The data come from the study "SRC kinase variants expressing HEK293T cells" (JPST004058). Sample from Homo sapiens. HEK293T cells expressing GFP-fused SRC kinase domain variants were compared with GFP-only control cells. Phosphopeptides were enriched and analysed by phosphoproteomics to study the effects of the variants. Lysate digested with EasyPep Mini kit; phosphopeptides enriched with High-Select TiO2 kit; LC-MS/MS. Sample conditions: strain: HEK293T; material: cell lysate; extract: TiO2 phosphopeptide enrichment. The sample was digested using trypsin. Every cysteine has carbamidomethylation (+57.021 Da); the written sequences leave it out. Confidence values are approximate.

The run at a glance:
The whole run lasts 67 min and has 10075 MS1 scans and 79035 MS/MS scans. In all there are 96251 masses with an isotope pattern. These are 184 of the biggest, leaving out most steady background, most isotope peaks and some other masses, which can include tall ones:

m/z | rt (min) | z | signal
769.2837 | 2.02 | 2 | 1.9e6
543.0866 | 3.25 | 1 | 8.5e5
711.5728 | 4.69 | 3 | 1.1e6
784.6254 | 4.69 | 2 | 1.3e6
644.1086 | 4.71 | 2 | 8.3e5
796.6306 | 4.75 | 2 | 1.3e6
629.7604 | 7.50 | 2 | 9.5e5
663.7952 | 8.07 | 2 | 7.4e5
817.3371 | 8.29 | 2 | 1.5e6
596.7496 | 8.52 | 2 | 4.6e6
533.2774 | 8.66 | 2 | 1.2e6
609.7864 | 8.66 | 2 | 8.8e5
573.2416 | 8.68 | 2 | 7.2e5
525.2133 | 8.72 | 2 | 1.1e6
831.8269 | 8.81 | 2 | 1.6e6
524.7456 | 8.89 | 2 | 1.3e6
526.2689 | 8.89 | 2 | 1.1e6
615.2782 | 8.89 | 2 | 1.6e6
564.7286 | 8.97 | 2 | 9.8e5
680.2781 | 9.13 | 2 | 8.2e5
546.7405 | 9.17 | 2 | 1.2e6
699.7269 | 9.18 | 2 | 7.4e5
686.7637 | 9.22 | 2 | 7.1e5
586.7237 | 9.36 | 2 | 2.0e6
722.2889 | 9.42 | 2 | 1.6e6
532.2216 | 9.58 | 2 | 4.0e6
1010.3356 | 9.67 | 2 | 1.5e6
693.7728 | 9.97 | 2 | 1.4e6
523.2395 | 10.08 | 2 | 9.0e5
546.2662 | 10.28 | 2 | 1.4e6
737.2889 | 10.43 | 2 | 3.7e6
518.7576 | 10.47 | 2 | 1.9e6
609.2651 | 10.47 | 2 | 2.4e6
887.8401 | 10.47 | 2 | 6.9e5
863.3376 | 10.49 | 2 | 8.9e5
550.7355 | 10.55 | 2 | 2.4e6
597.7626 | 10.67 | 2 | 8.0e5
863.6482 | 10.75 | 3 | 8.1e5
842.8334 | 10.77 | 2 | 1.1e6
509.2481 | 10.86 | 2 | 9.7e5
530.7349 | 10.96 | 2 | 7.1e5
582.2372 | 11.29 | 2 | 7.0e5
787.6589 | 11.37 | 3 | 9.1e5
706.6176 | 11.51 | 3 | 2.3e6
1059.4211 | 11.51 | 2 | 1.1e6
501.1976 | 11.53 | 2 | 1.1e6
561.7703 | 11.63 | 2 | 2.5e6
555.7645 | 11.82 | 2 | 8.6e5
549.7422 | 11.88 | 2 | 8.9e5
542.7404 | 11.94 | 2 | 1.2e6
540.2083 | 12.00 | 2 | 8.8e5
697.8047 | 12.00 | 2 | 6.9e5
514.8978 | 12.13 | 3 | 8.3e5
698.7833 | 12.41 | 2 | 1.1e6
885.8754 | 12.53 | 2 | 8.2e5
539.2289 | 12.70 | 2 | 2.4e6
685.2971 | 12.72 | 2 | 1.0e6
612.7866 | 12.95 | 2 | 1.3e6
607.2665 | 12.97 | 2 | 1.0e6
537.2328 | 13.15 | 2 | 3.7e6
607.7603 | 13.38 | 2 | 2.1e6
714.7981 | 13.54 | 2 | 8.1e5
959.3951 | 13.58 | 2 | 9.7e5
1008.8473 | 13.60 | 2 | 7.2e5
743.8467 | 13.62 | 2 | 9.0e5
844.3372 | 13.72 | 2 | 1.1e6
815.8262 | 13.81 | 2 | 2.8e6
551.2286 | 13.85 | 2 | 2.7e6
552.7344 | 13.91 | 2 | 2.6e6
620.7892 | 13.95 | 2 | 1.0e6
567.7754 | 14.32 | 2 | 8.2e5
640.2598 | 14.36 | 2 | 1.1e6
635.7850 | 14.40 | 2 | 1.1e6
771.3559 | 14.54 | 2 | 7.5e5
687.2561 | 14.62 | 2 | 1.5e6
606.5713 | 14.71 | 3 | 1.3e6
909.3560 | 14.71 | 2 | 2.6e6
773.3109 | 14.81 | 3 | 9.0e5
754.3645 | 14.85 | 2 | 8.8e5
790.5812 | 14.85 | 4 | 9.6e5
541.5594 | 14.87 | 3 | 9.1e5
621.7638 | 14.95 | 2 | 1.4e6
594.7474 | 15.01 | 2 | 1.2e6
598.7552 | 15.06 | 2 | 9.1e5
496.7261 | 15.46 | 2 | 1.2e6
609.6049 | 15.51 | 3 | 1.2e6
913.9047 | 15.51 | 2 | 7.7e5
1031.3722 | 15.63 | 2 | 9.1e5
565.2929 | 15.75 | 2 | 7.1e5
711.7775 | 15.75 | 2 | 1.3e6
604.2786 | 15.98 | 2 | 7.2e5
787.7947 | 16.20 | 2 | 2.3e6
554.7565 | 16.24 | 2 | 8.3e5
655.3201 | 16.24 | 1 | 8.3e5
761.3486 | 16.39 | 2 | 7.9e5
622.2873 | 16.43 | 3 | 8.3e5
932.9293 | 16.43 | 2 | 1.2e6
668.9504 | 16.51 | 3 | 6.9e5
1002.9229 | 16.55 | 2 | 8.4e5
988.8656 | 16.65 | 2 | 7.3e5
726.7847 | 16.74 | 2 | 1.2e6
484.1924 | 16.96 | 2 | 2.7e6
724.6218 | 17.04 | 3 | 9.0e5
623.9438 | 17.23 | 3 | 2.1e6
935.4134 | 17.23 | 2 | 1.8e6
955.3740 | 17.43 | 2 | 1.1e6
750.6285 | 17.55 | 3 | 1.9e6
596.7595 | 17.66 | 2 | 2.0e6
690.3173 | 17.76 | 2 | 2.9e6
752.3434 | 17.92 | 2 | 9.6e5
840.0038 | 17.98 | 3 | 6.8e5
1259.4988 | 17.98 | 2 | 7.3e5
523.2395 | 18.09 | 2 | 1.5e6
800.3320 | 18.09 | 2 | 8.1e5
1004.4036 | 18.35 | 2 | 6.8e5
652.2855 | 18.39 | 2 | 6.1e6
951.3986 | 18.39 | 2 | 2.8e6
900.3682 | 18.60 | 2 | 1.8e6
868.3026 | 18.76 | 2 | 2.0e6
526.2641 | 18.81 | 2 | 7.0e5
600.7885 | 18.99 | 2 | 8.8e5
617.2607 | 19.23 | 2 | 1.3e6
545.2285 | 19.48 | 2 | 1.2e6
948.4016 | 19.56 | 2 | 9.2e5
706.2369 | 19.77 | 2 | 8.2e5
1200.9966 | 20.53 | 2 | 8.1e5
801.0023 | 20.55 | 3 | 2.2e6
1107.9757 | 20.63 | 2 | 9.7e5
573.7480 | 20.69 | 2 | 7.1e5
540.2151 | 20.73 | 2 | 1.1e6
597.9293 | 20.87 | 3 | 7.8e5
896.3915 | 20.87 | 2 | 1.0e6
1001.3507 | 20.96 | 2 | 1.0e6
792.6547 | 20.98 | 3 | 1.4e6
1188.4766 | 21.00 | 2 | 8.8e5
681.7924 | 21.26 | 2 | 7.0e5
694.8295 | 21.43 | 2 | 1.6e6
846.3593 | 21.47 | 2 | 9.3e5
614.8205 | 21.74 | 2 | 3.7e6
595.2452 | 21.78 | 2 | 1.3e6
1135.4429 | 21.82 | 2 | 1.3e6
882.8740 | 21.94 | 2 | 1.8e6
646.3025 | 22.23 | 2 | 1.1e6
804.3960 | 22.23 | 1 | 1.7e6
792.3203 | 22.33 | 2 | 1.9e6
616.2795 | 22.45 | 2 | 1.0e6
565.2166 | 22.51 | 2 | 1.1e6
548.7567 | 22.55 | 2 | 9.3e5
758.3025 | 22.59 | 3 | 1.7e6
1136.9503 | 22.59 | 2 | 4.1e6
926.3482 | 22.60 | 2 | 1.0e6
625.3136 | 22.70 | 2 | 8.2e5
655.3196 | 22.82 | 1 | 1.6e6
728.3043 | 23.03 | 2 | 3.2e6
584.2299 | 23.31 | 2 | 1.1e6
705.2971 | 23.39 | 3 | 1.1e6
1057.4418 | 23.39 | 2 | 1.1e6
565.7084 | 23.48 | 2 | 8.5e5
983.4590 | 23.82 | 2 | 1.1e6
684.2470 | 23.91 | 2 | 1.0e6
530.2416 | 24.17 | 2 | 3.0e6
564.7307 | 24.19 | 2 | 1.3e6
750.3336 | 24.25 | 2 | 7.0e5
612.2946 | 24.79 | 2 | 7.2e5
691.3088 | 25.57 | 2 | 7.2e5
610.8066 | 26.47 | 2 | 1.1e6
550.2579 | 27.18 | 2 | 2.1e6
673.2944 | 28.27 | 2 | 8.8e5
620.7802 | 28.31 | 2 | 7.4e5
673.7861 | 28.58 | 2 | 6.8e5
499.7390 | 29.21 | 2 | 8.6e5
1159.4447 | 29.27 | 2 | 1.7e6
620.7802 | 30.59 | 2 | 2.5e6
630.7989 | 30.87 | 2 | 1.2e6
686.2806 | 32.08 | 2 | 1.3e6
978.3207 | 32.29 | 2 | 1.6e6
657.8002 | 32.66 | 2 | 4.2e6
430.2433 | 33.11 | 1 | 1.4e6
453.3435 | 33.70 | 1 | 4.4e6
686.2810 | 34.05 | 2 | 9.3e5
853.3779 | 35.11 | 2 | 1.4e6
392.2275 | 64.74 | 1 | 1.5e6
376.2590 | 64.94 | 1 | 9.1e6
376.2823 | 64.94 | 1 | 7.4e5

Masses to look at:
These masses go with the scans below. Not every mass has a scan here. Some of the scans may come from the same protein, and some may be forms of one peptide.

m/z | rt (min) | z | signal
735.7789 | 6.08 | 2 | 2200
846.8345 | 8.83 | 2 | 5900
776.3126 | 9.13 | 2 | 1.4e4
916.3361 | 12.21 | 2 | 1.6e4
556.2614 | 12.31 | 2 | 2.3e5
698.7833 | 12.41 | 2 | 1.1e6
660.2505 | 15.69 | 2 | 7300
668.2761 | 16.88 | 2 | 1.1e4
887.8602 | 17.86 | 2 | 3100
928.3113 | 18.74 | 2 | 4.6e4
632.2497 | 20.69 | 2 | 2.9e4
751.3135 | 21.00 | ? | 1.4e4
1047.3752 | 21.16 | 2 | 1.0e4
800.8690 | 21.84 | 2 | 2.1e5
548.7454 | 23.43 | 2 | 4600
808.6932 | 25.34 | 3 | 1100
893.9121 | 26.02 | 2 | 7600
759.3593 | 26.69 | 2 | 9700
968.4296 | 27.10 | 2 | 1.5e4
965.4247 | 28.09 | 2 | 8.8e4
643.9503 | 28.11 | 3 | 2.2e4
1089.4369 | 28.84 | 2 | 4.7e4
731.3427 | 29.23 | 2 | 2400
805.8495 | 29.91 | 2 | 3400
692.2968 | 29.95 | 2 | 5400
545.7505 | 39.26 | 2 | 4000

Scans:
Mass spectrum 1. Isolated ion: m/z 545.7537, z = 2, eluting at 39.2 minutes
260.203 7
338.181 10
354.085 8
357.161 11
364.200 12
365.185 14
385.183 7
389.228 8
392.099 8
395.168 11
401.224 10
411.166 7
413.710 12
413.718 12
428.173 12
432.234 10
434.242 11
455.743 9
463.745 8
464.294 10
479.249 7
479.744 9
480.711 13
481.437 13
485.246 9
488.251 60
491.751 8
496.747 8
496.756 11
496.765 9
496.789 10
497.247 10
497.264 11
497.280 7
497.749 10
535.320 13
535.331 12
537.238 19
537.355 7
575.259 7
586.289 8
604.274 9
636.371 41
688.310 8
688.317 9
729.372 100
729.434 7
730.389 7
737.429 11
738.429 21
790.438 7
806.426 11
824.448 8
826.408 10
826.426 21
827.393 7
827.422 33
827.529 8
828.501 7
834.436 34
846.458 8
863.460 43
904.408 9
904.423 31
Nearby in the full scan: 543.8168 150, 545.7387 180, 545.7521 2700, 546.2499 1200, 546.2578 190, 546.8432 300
Proposed peptide: WS[Phospho]TTAGFLK
Est. probability: 99%
Assigned peaks:
354.085 b2
357.161 b3-H3PO4
464.294 y4
496.765 prec-H3PO4++
497.264 prec-H3PO4++ isotope
535.320 y5
537.238 prec-NH3++
636.371 y6
737.429 y7
806.426 y8-H3PO4
904.423 y8

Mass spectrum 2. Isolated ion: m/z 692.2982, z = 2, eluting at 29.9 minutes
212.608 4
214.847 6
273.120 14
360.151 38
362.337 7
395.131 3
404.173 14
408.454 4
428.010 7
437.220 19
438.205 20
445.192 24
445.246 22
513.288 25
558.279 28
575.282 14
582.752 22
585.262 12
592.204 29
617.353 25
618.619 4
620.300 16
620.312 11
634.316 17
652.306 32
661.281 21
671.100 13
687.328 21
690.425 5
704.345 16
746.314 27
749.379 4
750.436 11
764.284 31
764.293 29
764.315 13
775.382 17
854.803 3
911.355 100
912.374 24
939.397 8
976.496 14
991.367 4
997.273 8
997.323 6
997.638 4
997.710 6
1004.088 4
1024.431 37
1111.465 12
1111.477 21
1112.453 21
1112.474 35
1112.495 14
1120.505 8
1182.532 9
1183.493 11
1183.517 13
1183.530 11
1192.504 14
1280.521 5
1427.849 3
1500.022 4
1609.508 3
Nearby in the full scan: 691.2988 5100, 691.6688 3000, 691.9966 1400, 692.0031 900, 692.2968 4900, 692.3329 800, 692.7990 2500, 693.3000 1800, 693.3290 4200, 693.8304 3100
Proposed peptide: NSASLFTASDY[Phospho]K
Est. probability: 90%
Assigned peaks:
273.120 b3
360.151 b4
582.752 y10-H2O++
592.204 y4
620.300 b6
764.284 y6
911.355 y7
1024.431 y8
1111.465 y9

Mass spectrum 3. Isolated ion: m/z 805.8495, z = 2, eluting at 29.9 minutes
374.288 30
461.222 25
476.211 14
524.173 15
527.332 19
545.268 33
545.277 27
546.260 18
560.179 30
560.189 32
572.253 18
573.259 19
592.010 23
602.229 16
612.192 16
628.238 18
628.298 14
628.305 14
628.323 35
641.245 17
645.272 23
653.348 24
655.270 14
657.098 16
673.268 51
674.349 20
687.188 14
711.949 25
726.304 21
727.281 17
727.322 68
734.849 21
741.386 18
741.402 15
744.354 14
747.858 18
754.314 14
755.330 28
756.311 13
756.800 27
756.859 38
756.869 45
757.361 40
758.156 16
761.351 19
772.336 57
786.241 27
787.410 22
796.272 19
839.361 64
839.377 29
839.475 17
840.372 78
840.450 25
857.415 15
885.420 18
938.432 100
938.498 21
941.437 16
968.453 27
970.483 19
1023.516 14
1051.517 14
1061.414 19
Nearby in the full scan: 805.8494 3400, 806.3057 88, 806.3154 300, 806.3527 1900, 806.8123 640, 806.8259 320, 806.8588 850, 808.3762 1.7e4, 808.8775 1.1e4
Proposed peptide: AEDEDIVLT[Phospho]PDGTR
Est. probability: 90%
Assigned peaks:
545.268 y5
560.179 b5
628.305 y6-H3PO4
645.272 a6
673.268 b6
741.386 y7-H3PO4
756.859 prec-H3PO4++
757.361 prec-H3PO4++ isotope
772.336 b7
839.361 y7
840.450 y8-H3PO4
885.420 b8
938.432 y8
968.453 b9-H3PO4
1051.517 y9

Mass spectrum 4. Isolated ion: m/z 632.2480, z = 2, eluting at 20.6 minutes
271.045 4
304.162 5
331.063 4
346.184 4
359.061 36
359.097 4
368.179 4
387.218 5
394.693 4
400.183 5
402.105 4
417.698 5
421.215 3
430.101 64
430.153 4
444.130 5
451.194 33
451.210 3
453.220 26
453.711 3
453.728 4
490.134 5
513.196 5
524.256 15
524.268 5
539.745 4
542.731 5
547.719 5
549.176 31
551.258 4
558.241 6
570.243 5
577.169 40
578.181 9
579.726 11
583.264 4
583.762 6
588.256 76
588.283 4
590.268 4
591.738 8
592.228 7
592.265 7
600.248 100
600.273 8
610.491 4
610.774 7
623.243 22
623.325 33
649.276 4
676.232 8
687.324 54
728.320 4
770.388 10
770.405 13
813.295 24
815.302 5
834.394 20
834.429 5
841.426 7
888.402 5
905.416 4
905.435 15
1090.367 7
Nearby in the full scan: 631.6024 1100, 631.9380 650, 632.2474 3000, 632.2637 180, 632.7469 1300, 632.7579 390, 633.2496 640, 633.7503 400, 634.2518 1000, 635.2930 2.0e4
Proposed peptide: DY[Phospho]AFVHM[Oxidation]ER
Est. probability: 99%
Assigned peaks:
304.162 y2
331.063 a2
359.061 b2
402.105 a3
417.698 y6++
430.101 b3
451.194 y3
453.220 y7++
524.256 y4-CH4SO
549.176 a4
570.243 y4-H2O
577.169 b4
583.264 prec-H3PO4++
588.256 y4
600.248 prec-CH4SO++
623.243 prec-H2O++
623.325 y5-CH4SO
676.232 b5
687.324 y5
813.295 b6
834.394 y6
841.426 y7-CH4SO
888.402 y7-NH3
905.435 y7

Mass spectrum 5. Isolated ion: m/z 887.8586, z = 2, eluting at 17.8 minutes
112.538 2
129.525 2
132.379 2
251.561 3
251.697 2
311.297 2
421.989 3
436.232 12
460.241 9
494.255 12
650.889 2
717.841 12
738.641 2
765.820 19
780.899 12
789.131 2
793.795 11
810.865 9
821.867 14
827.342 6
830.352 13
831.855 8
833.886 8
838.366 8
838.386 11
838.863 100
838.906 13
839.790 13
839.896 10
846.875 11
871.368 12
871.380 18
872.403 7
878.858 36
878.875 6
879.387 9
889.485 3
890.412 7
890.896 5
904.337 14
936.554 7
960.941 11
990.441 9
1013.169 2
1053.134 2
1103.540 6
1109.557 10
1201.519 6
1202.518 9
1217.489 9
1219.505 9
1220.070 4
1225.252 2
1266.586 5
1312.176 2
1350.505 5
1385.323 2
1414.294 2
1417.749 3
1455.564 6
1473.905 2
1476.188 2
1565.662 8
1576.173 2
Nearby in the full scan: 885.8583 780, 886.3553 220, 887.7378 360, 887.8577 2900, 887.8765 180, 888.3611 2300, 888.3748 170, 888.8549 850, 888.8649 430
Proposed peptide: YRSS[Phospho]PTVYNS[Phospho]PTDK
Est. probability: 35%
Other candidates: YRSS[Phospho]PTVY[Phospho]NSPTDK (20%); Y[Phospho]RSSPTVYNS[Phospho]PTDK (15%); YRS[Phospho]SPTVYNS[Phospho]PTDK (15%); anything else (15%)
The peaks do not settle the modification site.
Assigned peaks (first sequence):
460.241 y4
765.820 b13-H3PO4++
838.863 prec-H3PO4++
871.368 b7
878.858 prec-H2O++
904.337 y7
1103.540 y10-H3PO4
1201.519 y10
1217.489 b10-H3PO4
1350.505 y11-H2O
1455.564 y12

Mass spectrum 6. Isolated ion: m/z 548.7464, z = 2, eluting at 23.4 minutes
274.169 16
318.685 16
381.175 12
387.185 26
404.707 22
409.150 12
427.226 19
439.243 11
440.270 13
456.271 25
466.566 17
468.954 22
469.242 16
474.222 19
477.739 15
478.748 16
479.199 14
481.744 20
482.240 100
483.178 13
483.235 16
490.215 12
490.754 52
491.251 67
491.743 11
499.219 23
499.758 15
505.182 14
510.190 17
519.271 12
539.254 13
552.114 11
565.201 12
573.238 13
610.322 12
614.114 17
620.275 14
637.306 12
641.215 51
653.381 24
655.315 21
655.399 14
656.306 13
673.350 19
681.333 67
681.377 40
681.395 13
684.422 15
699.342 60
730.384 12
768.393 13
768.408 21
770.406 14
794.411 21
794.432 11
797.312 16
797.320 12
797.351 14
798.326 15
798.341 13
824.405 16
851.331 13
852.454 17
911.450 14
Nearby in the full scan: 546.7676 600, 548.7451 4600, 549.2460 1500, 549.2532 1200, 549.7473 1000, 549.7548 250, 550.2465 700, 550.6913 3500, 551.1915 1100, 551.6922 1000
Proposed peptide: WIRPQTS[Phospho]E
Est. probability: 65%
Other candidates: WIRPQT[Phospho]SE (25%)
The peaks do not settle the modification site.
Assigned peaks (first sequence):
439.243 b3-NH3
456.271 b3
499.758 prec-H3PO4++
641.215 y5
681.377 b5
699.342 y6-H3PO4
797.320 y6

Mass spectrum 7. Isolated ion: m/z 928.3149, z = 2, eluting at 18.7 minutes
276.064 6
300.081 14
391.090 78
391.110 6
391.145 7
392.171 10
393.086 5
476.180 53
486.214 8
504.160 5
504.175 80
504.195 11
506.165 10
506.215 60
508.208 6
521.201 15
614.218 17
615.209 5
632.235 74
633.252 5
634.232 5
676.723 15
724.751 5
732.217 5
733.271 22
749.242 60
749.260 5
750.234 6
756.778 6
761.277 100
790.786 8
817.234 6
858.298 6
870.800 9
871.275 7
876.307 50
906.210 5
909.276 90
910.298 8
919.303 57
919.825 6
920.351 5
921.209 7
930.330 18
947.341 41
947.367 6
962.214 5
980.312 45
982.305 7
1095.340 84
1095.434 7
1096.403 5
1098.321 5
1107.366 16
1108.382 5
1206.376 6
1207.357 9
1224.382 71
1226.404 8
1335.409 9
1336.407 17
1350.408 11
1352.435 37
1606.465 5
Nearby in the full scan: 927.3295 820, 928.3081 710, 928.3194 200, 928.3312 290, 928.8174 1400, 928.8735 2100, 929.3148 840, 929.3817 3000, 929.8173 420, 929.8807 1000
Proposed peptide: DCDLQEDACY[Phospho]NCGR
Est. probability: 99%
Assigned peaks:
276.064 b2
391.090 b3
392.171 y3
476.180 a4
504.175 b4
506.215 y4
614.218 b5-H2O
615.209 b5-NH3
632.235 b5
676.723 y10++
724.751 y11-NH3++
732.217 y5-NH3
733.271 y11++
749.242 y5
761.277 b6
790.786 y12++
858.298 b7-H2O
870.800 y13++
876.307 b7
909.276 y6
919.303 prec-H2O++
947.341 b8
980.312 y7
1095.340 y8
1107.366 b9
1206.376 y9-H2O
1207.357 y9-NH3
1224.382 y9
1335.409 y10-NH3
1350.408 b10
1352.435 y10
1606.465 b12-H2O

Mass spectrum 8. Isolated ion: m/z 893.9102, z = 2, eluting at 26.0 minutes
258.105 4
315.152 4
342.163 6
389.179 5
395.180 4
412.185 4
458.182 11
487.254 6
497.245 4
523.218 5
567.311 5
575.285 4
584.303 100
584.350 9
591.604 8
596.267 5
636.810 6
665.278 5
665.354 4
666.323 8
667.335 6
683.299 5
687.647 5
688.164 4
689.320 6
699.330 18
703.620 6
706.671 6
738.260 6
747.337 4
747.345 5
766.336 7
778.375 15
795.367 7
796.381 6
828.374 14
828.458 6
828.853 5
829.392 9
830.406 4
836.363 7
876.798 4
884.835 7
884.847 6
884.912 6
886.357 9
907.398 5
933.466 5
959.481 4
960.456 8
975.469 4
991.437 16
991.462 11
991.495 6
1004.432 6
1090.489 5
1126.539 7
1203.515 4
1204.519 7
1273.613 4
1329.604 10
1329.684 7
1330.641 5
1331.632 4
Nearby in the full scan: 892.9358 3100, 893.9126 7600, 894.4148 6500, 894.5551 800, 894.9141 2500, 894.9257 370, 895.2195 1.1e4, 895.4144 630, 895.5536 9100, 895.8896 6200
Proposed peptide: EAAGEGPALYEDPPDQK
Est. probability: 99%
Assigned peaks:
458.182 b5
487.254 y4
584.303 y5
636.810 y11++
683.299 b8
699.330 y6
778.375 b9-H2O
796.381 b9
828.374 y7
829.392 y16++
884.912 prec-H2O++
991.437 y8
1203.515 b12

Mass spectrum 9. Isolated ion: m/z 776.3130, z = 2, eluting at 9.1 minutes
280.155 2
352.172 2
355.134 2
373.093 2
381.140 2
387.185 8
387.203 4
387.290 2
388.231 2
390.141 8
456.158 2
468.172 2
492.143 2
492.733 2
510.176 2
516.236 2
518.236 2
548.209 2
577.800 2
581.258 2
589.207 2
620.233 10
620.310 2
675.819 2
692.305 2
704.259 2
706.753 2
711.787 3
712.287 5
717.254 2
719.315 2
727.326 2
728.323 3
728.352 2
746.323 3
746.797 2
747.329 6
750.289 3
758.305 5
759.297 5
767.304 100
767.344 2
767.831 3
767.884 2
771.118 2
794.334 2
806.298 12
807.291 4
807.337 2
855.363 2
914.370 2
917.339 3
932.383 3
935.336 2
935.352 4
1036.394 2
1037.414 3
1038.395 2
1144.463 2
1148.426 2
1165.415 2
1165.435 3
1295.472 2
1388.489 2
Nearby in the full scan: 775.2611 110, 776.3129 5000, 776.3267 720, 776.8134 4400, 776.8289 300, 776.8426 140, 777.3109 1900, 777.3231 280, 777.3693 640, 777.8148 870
Proposed peptide: EKEETEGETEY[Phospho]K
Est. probability: 99%
Assigned peaks:
387.185 b3
390.141 y2
468.172 y7++
510.176 y8-NH3++
516.236 b4
620.233 y4
711.787 y11++
712.287 y11++ isotope
727.326 prec-H3PO4++
728.323 b6-H2O
746.323 b6
767.304 prec-H2O++
806.298 y6
914.370 b8-H2O
917.339 y7-H2O
932.383 b8
935.336 y7
1036.394 y8
1144.463 b10-H2O
1148.426 y9-NH3
1165.435 y9
1388.489 b11-NH3

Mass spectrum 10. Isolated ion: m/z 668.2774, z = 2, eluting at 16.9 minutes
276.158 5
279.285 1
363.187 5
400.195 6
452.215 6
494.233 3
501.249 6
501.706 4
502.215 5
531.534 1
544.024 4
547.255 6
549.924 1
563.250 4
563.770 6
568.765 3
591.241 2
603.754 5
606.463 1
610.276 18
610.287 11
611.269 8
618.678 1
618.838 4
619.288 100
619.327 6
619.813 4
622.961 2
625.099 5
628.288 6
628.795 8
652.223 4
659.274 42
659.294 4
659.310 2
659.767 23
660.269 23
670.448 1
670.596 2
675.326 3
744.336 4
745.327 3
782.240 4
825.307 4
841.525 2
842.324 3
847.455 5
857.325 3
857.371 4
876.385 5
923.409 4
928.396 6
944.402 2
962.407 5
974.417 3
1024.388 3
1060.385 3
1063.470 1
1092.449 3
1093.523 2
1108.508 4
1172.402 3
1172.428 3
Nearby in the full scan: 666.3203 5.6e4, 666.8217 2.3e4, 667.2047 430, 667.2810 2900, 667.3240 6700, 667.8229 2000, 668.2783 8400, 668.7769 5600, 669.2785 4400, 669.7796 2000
Proposed peptide: EGFGRQS[Phospho]MSEK
Est. probability: 99%
Assigned peaks:
276.158 y2
363.187 y3
494.233 y4
501.706 y8++
547.255 b5
563.250 y5-H3PO4
603.754 y10++
619.288 prec-H3PO4++
659.274 prec-H2O++
659.767 prec-NH3++
660.269 prec-NH3++ isotope
675.326 b6
744.336 b7-H3PO4
825.307 b7-NH3
842.324 b7
962.407 b9-H3PO4
1060.385 b9
1108.508 y10-H3PO4
1172.402 b10-NH3

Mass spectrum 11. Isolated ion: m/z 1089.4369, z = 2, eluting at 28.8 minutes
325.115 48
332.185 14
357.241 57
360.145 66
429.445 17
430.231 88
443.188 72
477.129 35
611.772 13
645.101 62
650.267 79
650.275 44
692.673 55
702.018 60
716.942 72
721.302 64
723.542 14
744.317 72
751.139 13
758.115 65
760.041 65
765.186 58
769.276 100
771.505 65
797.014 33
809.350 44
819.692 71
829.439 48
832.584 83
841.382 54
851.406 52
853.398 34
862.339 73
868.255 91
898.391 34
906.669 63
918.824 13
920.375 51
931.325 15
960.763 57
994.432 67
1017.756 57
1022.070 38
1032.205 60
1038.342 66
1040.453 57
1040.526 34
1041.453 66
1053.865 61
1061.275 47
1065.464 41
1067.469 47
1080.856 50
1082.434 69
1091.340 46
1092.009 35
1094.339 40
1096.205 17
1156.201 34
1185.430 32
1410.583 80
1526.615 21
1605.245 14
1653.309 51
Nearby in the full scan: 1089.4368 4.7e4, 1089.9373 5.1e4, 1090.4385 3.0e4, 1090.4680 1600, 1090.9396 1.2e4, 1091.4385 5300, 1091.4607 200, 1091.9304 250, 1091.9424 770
Proposed peptide: S[Phospho]QSGTLDGESAAWSASGEDSR
Est. probability: 65%
Other candidates: SQS[Phospho]GTLDGESAAWSASGEDSR (15%); SQSGT[Phospho]LDGESAAWSASGEDSR (5%); anything else (15%)
The peaks do not settle the modification site.
Assigned peaks (first sequence):
360.145 y3-NH3
443.188 b5-H3PO4
650.275 y6
721.302 y7
769.276 b7
898.391 y18++
994.432 y9
1040.453 prec-H3PO4++
1065.464 y10

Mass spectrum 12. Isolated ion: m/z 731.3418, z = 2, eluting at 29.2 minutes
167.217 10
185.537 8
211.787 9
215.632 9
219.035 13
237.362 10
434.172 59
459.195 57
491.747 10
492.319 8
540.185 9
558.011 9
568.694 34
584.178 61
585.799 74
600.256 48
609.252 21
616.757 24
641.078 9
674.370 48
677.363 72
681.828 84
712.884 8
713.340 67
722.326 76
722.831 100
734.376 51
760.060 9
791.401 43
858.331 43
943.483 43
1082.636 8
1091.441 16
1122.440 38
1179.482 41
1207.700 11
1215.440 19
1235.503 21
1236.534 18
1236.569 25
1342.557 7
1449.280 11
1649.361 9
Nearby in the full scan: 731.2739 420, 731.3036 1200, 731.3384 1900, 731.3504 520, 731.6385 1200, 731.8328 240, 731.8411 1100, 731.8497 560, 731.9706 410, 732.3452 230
Proposed peptide: LLGSGY[Phospho]GGLTGGSSR
Est. probability: 90%
Assigned peaks:
609.252 y13-H2O++
677.363 y7
722.326 prec-H2O++
722.831 prec-NH3++
734.376 y8
791.401 y9
1091.441 y11
1235.503 y13

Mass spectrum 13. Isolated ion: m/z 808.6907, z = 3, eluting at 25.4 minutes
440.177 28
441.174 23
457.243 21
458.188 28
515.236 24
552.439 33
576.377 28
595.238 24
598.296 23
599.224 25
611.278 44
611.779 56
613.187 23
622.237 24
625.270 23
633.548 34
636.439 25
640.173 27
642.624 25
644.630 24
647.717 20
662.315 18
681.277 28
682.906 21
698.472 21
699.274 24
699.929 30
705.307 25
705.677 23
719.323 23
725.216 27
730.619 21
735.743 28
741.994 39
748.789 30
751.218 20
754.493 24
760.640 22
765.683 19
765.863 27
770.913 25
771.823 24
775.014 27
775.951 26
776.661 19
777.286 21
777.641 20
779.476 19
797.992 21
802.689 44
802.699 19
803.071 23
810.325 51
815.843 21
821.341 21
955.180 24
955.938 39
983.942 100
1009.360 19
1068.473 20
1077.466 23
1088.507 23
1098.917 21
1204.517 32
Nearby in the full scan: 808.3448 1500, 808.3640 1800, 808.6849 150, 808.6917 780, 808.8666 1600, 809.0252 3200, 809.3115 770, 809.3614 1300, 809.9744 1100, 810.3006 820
Proposed peptide: EAAGEGPALYEDPPDQKTS[Phospho]PSGK
Est. probability: 50%
Other candidates: EAAGEGPALYEDPPDQKTSPS[Phospho]GK (5%); anything else (45%)
The peaks do not settle the modification site.
Assigned peaks (first sequence):
440.177 b5-H2O
457.243 y5-H3PO4
458.188 b5
611.278 y11++
611.779 y11++ isotope
741.994 y21+++
765.683 y22+++
765.863 y14-H3PO4++
802.689 prec-H2O+++
983.942 y18++
1068.473 y20-NH3++
1088.507 b11
1204.517 y11-NH3

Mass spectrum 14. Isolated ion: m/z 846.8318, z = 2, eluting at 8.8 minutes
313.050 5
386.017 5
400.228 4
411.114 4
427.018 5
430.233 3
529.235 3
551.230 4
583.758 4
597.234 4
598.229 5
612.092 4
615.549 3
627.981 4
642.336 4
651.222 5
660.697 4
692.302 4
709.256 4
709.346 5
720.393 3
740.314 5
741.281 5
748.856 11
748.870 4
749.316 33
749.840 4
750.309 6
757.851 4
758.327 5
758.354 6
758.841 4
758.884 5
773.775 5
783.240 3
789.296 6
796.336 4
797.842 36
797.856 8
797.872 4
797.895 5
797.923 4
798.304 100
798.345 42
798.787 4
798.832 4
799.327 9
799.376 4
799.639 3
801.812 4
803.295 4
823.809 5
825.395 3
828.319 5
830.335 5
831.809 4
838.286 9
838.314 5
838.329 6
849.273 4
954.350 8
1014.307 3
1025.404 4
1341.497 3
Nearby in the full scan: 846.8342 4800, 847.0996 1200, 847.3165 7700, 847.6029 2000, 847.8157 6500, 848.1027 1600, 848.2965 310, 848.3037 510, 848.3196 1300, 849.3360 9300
Proposed peptide: RKDS[Phospho]EEEAAS[Phospho]PEGK
Est. probability: 90%
Assigned peaks:
400.228 b3
430.233 y4
597.234 y5
598.229 y11-H3PO4++
773.775 b13++
797.842 prec-H3PO4++
838.314 prec-NH3++
954.350 b7
1025.404 b8

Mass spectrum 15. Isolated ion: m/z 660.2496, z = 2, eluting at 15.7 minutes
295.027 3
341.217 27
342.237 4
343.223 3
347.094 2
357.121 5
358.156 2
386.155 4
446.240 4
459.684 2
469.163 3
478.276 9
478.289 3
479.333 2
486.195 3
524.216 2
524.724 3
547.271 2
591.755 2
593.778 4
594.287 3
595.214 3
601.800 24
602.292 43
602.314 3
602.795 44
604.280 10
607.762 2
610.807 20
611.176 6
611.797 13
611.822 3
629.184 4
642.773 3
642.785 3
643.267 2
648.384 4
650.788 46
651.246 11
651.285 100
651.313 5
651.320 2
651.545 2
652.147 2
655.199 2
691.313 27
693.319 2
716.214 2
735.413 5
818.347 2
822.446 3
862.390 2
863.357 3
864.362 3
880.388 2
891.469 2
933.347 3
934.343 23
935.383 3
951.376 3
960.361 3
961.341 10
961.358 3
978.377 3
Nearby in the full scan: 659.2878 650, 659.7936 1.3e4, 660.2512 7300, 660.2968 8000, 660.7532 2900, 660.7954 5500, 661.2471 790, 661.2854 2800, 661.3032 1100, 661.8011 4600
Proposed peptide: unidentified

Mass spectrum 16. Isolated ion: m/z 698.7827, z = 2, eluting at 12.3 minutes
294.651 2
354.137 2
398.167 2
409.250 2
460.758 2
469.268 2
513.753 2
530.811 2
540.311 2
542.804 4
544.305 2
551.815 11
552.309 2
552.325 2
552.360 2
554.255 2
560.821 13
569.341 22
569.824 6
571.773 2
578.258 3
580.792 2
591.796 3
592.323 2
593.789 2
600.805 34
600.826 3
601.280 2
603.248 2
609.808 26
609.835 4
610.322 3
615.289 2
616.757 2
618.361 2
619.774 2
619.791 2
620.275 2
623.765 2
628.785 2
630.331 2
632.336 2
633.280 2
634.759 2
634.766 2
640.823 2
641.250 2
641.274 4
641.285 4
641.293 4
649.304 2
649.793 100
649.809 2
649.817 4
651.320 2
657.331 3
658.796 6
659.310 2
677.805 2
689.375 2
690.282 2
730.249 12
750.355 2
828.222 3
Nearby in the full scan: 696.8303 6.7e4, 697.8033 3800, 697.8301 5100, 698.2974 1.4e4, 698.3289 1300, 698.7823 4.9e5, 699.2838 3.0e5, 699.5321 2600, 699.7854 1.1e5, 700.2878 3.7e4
Proposed peptide: unassigned

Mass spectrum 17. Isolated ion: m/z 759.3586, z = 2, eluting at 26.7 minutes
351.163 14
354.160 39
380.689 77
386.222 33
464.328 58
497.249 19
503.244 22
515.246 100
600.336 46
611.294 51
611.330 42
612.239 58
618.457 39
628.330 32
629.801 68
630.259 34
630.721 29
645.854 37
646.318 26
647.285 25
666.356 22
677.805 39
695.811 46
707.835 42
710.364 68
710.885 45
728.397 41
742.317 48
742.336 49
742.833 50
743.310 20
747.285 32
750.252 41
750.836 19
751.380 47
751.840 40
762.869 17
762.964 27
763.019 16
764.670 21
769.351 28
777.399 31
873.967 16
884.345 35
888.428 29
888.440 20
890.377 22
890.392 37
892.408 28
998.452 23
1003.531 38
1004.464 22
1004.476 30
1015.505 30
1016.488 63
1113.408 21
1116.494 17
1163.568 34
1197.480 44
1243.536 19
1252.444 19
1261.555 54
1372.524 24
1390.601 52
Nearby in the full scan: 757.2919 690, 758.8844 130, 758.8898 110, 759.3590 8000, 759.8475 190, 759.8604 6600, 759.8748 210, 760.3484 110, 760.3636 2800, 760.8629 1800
Proposed peptide: KQEELMQQY[Phospho]LK
Est. probability: 90%
Assigned peaks:
515.246 b4
600.336 a5
628.330 b5
710.364 prec-H3PO4++
742.317 y5-NH3
890.377 y6
998.452 b8-NH3
1243.536 y9-H2O
1261.555 y9

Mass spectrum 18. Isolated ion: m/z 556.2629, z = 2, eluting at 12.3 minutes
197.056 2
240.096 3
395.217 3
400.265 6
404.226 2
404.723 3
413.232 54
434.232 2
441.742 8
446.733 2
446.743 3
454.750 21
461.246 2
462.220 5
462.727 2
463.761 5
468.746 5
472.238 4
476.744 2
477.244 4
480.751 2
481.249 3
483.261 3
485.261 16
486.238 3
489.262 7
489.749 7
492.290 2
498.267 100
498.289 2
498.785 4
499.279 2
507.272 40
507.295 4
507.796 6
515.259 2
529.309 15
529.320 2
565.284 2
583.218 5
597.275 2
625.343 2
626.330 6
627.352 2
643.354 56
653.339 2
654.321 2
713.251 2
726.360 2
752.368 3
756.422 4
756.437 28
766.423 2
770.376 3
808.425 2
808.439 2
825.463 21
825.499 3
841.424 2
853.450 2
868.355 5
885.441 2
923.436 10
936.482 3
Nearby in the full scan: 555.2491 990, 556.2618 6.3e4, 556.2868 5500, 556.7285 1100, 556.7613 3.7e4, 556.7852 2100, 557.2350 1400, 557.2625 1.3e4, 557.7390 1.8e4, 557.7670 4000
Proposed peptide: STS[Phospho]LNERPK
Est. probability: 99%
Assigned peaks:
400.265 y3
413.232 y7-H3PO4++
462.220 y7++
463.761 y8-H3PO4++
507.272 prec-H3PO4++
529.309 y4
583.218 b5
625.343 y5-H2O
626.330 y5-NH3
643.354 y5
756.437 y6
770.376 b7-H3PO4
825.463 y7-H3PO4
868.355 b7
923.436 y7

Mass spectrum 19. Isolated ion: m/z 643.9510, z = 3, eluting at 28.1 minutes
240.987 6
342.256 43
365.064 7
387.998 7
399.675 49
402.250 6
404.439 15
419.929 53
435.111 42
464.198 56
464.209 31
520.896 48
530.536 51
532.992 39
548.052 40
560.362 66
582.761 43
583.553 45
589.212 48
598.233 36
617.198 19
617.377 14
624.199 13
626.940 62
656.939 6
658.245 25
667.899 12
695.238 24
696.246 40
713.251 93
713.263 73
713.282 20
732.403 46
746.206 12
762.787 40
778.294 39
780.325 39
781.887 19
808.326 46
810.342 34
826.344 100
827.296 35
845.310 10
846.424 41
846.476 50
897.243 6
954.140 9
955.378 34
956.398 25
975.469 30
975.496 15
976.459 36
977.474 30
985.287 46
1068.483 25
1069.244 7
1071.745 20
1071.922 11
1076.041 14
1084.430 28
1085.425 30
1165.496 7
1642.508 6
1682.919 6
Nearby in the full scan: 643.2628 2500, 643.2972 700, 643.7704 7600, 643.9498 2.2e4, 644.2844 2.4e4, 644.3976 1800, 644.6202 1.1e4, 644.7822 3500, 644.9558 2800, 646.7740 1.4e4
Proposed peptide: KPEY[Phospho]DLEEDDQEVLK
Est. probability: 90%
Assigned peaks:
598.233 b4
713.251 b5
713.263 b11-NH3++
808.326 b6-H2O
826.344 b6
827.296 internal PEY[Phospho]DLE
846.424 y7
955.378 b7
975.469 y8
1084.430 b8
1085.425 b8 isotope

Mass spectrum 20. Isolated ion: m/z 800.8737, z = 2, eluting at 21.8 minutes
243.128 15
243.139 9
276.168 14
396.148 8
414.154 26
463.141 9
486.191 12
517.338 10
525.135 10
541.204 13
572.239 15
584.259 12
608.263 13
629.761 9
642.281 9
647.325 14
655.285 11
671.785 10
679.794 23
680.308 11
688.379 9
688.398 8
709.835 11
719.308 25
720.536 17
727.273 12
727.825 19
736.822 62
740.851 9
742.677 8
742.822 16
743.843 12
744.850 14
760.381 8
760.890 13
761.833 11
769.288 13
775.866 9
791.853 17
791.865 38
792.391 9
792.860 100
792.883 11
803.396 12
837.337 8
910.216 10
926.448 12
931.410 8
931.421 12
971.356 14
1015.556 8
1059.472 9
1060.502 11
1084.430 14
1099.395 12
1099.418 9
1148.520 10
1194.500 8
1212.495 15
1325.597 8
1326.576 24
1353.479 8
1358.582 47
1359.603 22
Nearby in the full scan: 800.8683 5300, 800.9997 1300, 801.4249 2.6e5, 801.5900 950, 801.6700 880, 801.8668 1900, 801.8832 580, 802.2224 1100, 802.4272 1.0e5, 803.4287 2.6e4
Proposed peptide: KNPDSQY[Phospho]GELIEK
Est. probability: 90%
Assigned peaks:
541.204 b9-H2O++
679.794 y11++
688.379 y6
719.308 b12-NH3++
727.825 b12++
736.822 y12++
791.865 prec-H2O++
931.421 y7
1059.472 y8
1099.418 b9
1194.500 b10-H2O
1212.495 b10
1325.597 b11
1358.582 y11

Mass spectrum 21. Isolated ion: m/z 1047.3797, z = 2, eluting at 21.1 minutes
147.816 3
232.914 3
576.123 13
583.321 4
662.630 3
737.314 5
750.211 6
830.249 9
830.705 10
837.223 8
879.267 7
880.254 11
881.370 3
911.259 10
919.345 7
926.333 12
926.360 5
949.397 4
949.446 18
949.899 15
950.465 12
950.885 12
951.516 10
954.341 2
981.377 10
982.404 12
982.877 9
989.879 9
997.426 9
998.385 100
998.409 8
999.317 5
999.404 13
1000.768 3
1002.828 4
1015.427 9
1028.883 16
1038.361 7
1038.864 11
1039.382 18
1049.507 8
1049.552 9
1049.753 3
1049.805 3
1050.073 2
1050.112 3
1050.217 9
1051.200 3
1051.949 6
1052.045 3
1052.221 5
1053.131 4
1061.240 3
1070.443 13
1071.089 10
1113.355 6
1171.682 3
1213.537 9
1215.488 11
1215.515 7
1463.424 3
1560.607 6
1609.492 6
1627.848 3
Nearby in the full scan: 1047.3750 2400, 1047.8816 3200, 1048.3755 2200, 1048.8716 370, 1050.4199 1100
Proposed peptide: KS[Phospho]S[Phospho]ADTEFSDECTTAER
Est. probability: 75%
Other candidates: KS[Phospho]SADT[Phospho]EFSDECTTAER (5%); KSS[Phospho]ADT[Phospho]EFSDECTTAER (5%)
The peaks do not settle the modification site.
Assigned peaks (first sequence):
737.314 y6
750.211 b6
879.267 b7
981.377 y8
998.385 prec-H3PO4++
1038.361 prec-H2O++
1038.864 prec-NH3++
1113.355 b9
1215.488 y10
1560.607 y13

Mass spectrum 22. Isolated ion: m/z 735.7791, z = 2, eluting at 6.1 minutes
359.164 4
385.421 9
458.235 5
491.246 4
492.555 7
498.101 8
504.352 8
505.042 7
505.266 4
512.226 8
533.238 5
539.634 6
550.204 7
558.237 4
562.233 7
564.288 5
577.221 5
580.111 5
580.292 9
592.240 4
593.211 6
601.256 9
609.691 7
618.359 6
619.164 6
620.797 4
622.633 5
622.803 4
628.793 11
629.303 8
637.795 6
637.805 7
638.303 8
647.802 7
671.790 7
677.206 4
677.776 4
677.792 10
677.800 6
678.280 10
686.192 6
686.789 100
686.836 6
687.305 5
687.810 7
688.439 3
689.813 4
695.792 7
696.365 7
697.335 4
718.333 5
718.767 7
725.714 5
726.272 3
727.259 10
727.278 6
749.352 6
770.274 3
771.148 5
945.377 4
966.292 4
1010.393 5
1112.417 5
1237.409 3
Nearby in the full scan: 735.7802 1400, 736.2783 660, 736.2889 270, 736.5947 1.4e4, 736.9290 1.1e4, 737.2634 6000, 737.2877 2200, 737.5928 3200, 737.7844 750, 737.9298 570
Proposed peptide: DSRVS[Phospho]TSS[Phospho]QESK
Est. probability: 25%
Other candidates: DSRVSTS[Phospho]S[Phospho]QESK (25%); DSRVS[Phospho]TS[Phospho]SQESK (20%); DSRVST[Phospho]SS[Phospho]QESK (10%); anything else (20%)
The peaks do not settle the modification site.
Assigned peaks (first sequence):
359.164 b3
458.235 b4
491.246 y4
686.789 prec-H3PO4++
726.272 b6
727.259 prec-NH3++
1010.393 b9-H3PO4
1237.409 b10

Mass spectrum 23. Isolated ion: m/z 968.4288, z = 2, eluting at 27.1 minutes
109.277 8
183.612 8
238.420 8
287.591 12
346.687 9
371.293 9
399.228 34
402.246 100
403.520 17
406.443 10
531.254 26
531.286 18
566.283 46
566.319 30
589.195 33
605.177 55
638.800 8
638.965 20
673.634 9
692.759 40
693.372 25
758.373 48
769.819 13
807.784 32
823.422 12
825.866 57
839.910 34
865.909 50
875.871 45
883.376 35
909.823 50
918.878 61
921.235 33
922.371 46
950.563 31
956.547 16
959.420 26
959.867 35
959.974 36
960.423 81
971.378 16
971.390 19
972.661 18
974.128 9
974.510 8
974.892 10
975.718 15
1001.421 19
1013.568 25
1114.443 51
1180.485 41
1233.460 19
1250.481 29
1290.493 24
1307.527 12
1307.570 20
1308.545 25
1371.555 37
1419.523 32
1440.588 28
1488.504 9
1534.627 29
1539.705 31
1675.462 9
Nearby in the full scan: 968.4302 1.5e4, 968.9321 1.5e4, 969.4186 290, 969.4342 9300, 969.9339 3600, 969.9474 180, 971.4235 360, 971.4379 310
Proposed peptide: VADLTEQY[Phospho]NEQYGAVR
Est. probability: 90%
Other candidates: VADLT[Phospho]EQYNEQYGAVR (5%)
The peaks do not settle the modification site.
Assigned peaks (first sequence):
399.228 b4
402.246 y4
693.372 y6
825.866 y13++
883.376 y14++
918.878 y15++
959.420 prec-H2O++
1114.443 b9
1290.493 y10-NH3
1307.527 y10
1371.555 b11
1534.627 b12

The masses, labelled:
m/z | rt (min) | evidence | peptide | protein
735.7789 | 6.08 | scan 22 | DSRVS[Phospho]TSS[Phospho]QESK (only a guess) | ZC3H14, if the peptide is right
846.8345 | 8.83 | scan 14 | RKDS[Phospho]EEEAAS[Phospho]PEGK | FANCE
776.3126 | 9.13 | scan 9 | EKEETEGETEY[Phospho]K | CIR1
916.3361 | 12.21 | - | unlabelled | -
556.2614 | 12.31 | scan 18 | STS[Phospho]LNERPK | TSC2
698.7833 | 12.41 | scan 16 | unlabelled | -
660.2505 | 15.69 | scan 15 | unlabelled | -
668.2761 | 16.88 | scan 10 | EGFGRQS[Phospho]MSEK | PARD3
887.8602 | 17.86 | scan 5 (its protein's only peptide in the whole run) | YRSS[Phospho]PTVYNS[Phospho]PTDK (only a guess) | TMEM209, if the peptide is right (rests on one peptide)
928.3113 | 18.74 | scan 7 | DCDLQEDACY[Phospho]NCGR | CNBP
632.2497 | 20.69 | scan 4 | DY[Phospho]AFVHM[Oxidation]ER | RBM4 (or a close relative)
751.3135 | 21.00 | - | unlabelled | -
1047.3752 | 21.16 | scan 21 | KS[Phospho]S[Phospho]ADTEFSDECTTAER (site uncertain) | YTHDC2
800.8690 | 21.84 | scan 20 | KNPDSQY[Phospho]GELIEK | CMPK1
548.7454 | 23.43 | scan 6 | WIRPQTS[Phospho]E (site uncertain) | ZC3H14
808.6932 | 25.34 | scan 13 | EAAGEGPALYEDPPDQKTS[Phospho]PSGK (only a guess) | APEX1, if the peptide is right
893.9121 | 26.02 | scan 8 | EAAGEGPALYEDPPDQK | APEX1
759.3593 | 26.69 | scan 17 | KQEELMQQY[Phospho]LK | CIR1
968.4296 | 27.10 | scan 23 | VADLTEQY[Phospho]NEQYGAVR (site uncertain) | RBM4
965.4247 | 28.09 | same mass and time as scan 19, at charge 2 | KPEY[Phospho]DLEEDDQEVLK | ORC2
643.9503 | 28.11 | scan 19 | KPEY[Phospho]DLEEDDQEVLK | ORC2
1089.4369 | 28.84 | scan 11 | S[Phospho]QSGTLDGESAAWSASGEDSR (site uncertain) | TSC2
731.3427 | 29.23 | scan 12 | LLGSGY[Phospho]GGLTGGSSR | CLASP1
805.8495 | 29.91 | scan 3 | AEDEDIVLT[Phospho]PDGTR | PARD3
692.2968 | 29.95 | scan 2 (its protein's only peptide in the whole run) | NSASLFTASDY[Phospho]K | MORF4L2 (rests on one peptide)
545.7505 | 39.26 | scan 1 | WS[Phospho]TTAGFLK | PARD3

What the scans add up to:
- Scans 1, 3 and 10: 3 peptides of Partitioning defective 3 homolog (PARD3, Q8TEW0). These scans cover residues 173-181, 571-584 and 821-831 of its 1356 residues.
- Scans 4 and 23: 2 peptides of RNA-binding protein 4 (RBM4, Q9BWF3). These scans cover residues 112-120 and 183-198 of its 364 residues. 1 of the peptides could also come from a close relative.
- Scans 9 and 17: 2 peptides of Corepressor interacting with RBPJ 1 (CIR1, Q86X95). These scans cover residues 38-48 and 84-95 of its 450 residues.
- Scans 11 and 18: 2 peptides of Tuberin (TSC2, P49815). These scans cover residues 937-945 and 1418-1438 of its 1807 residues.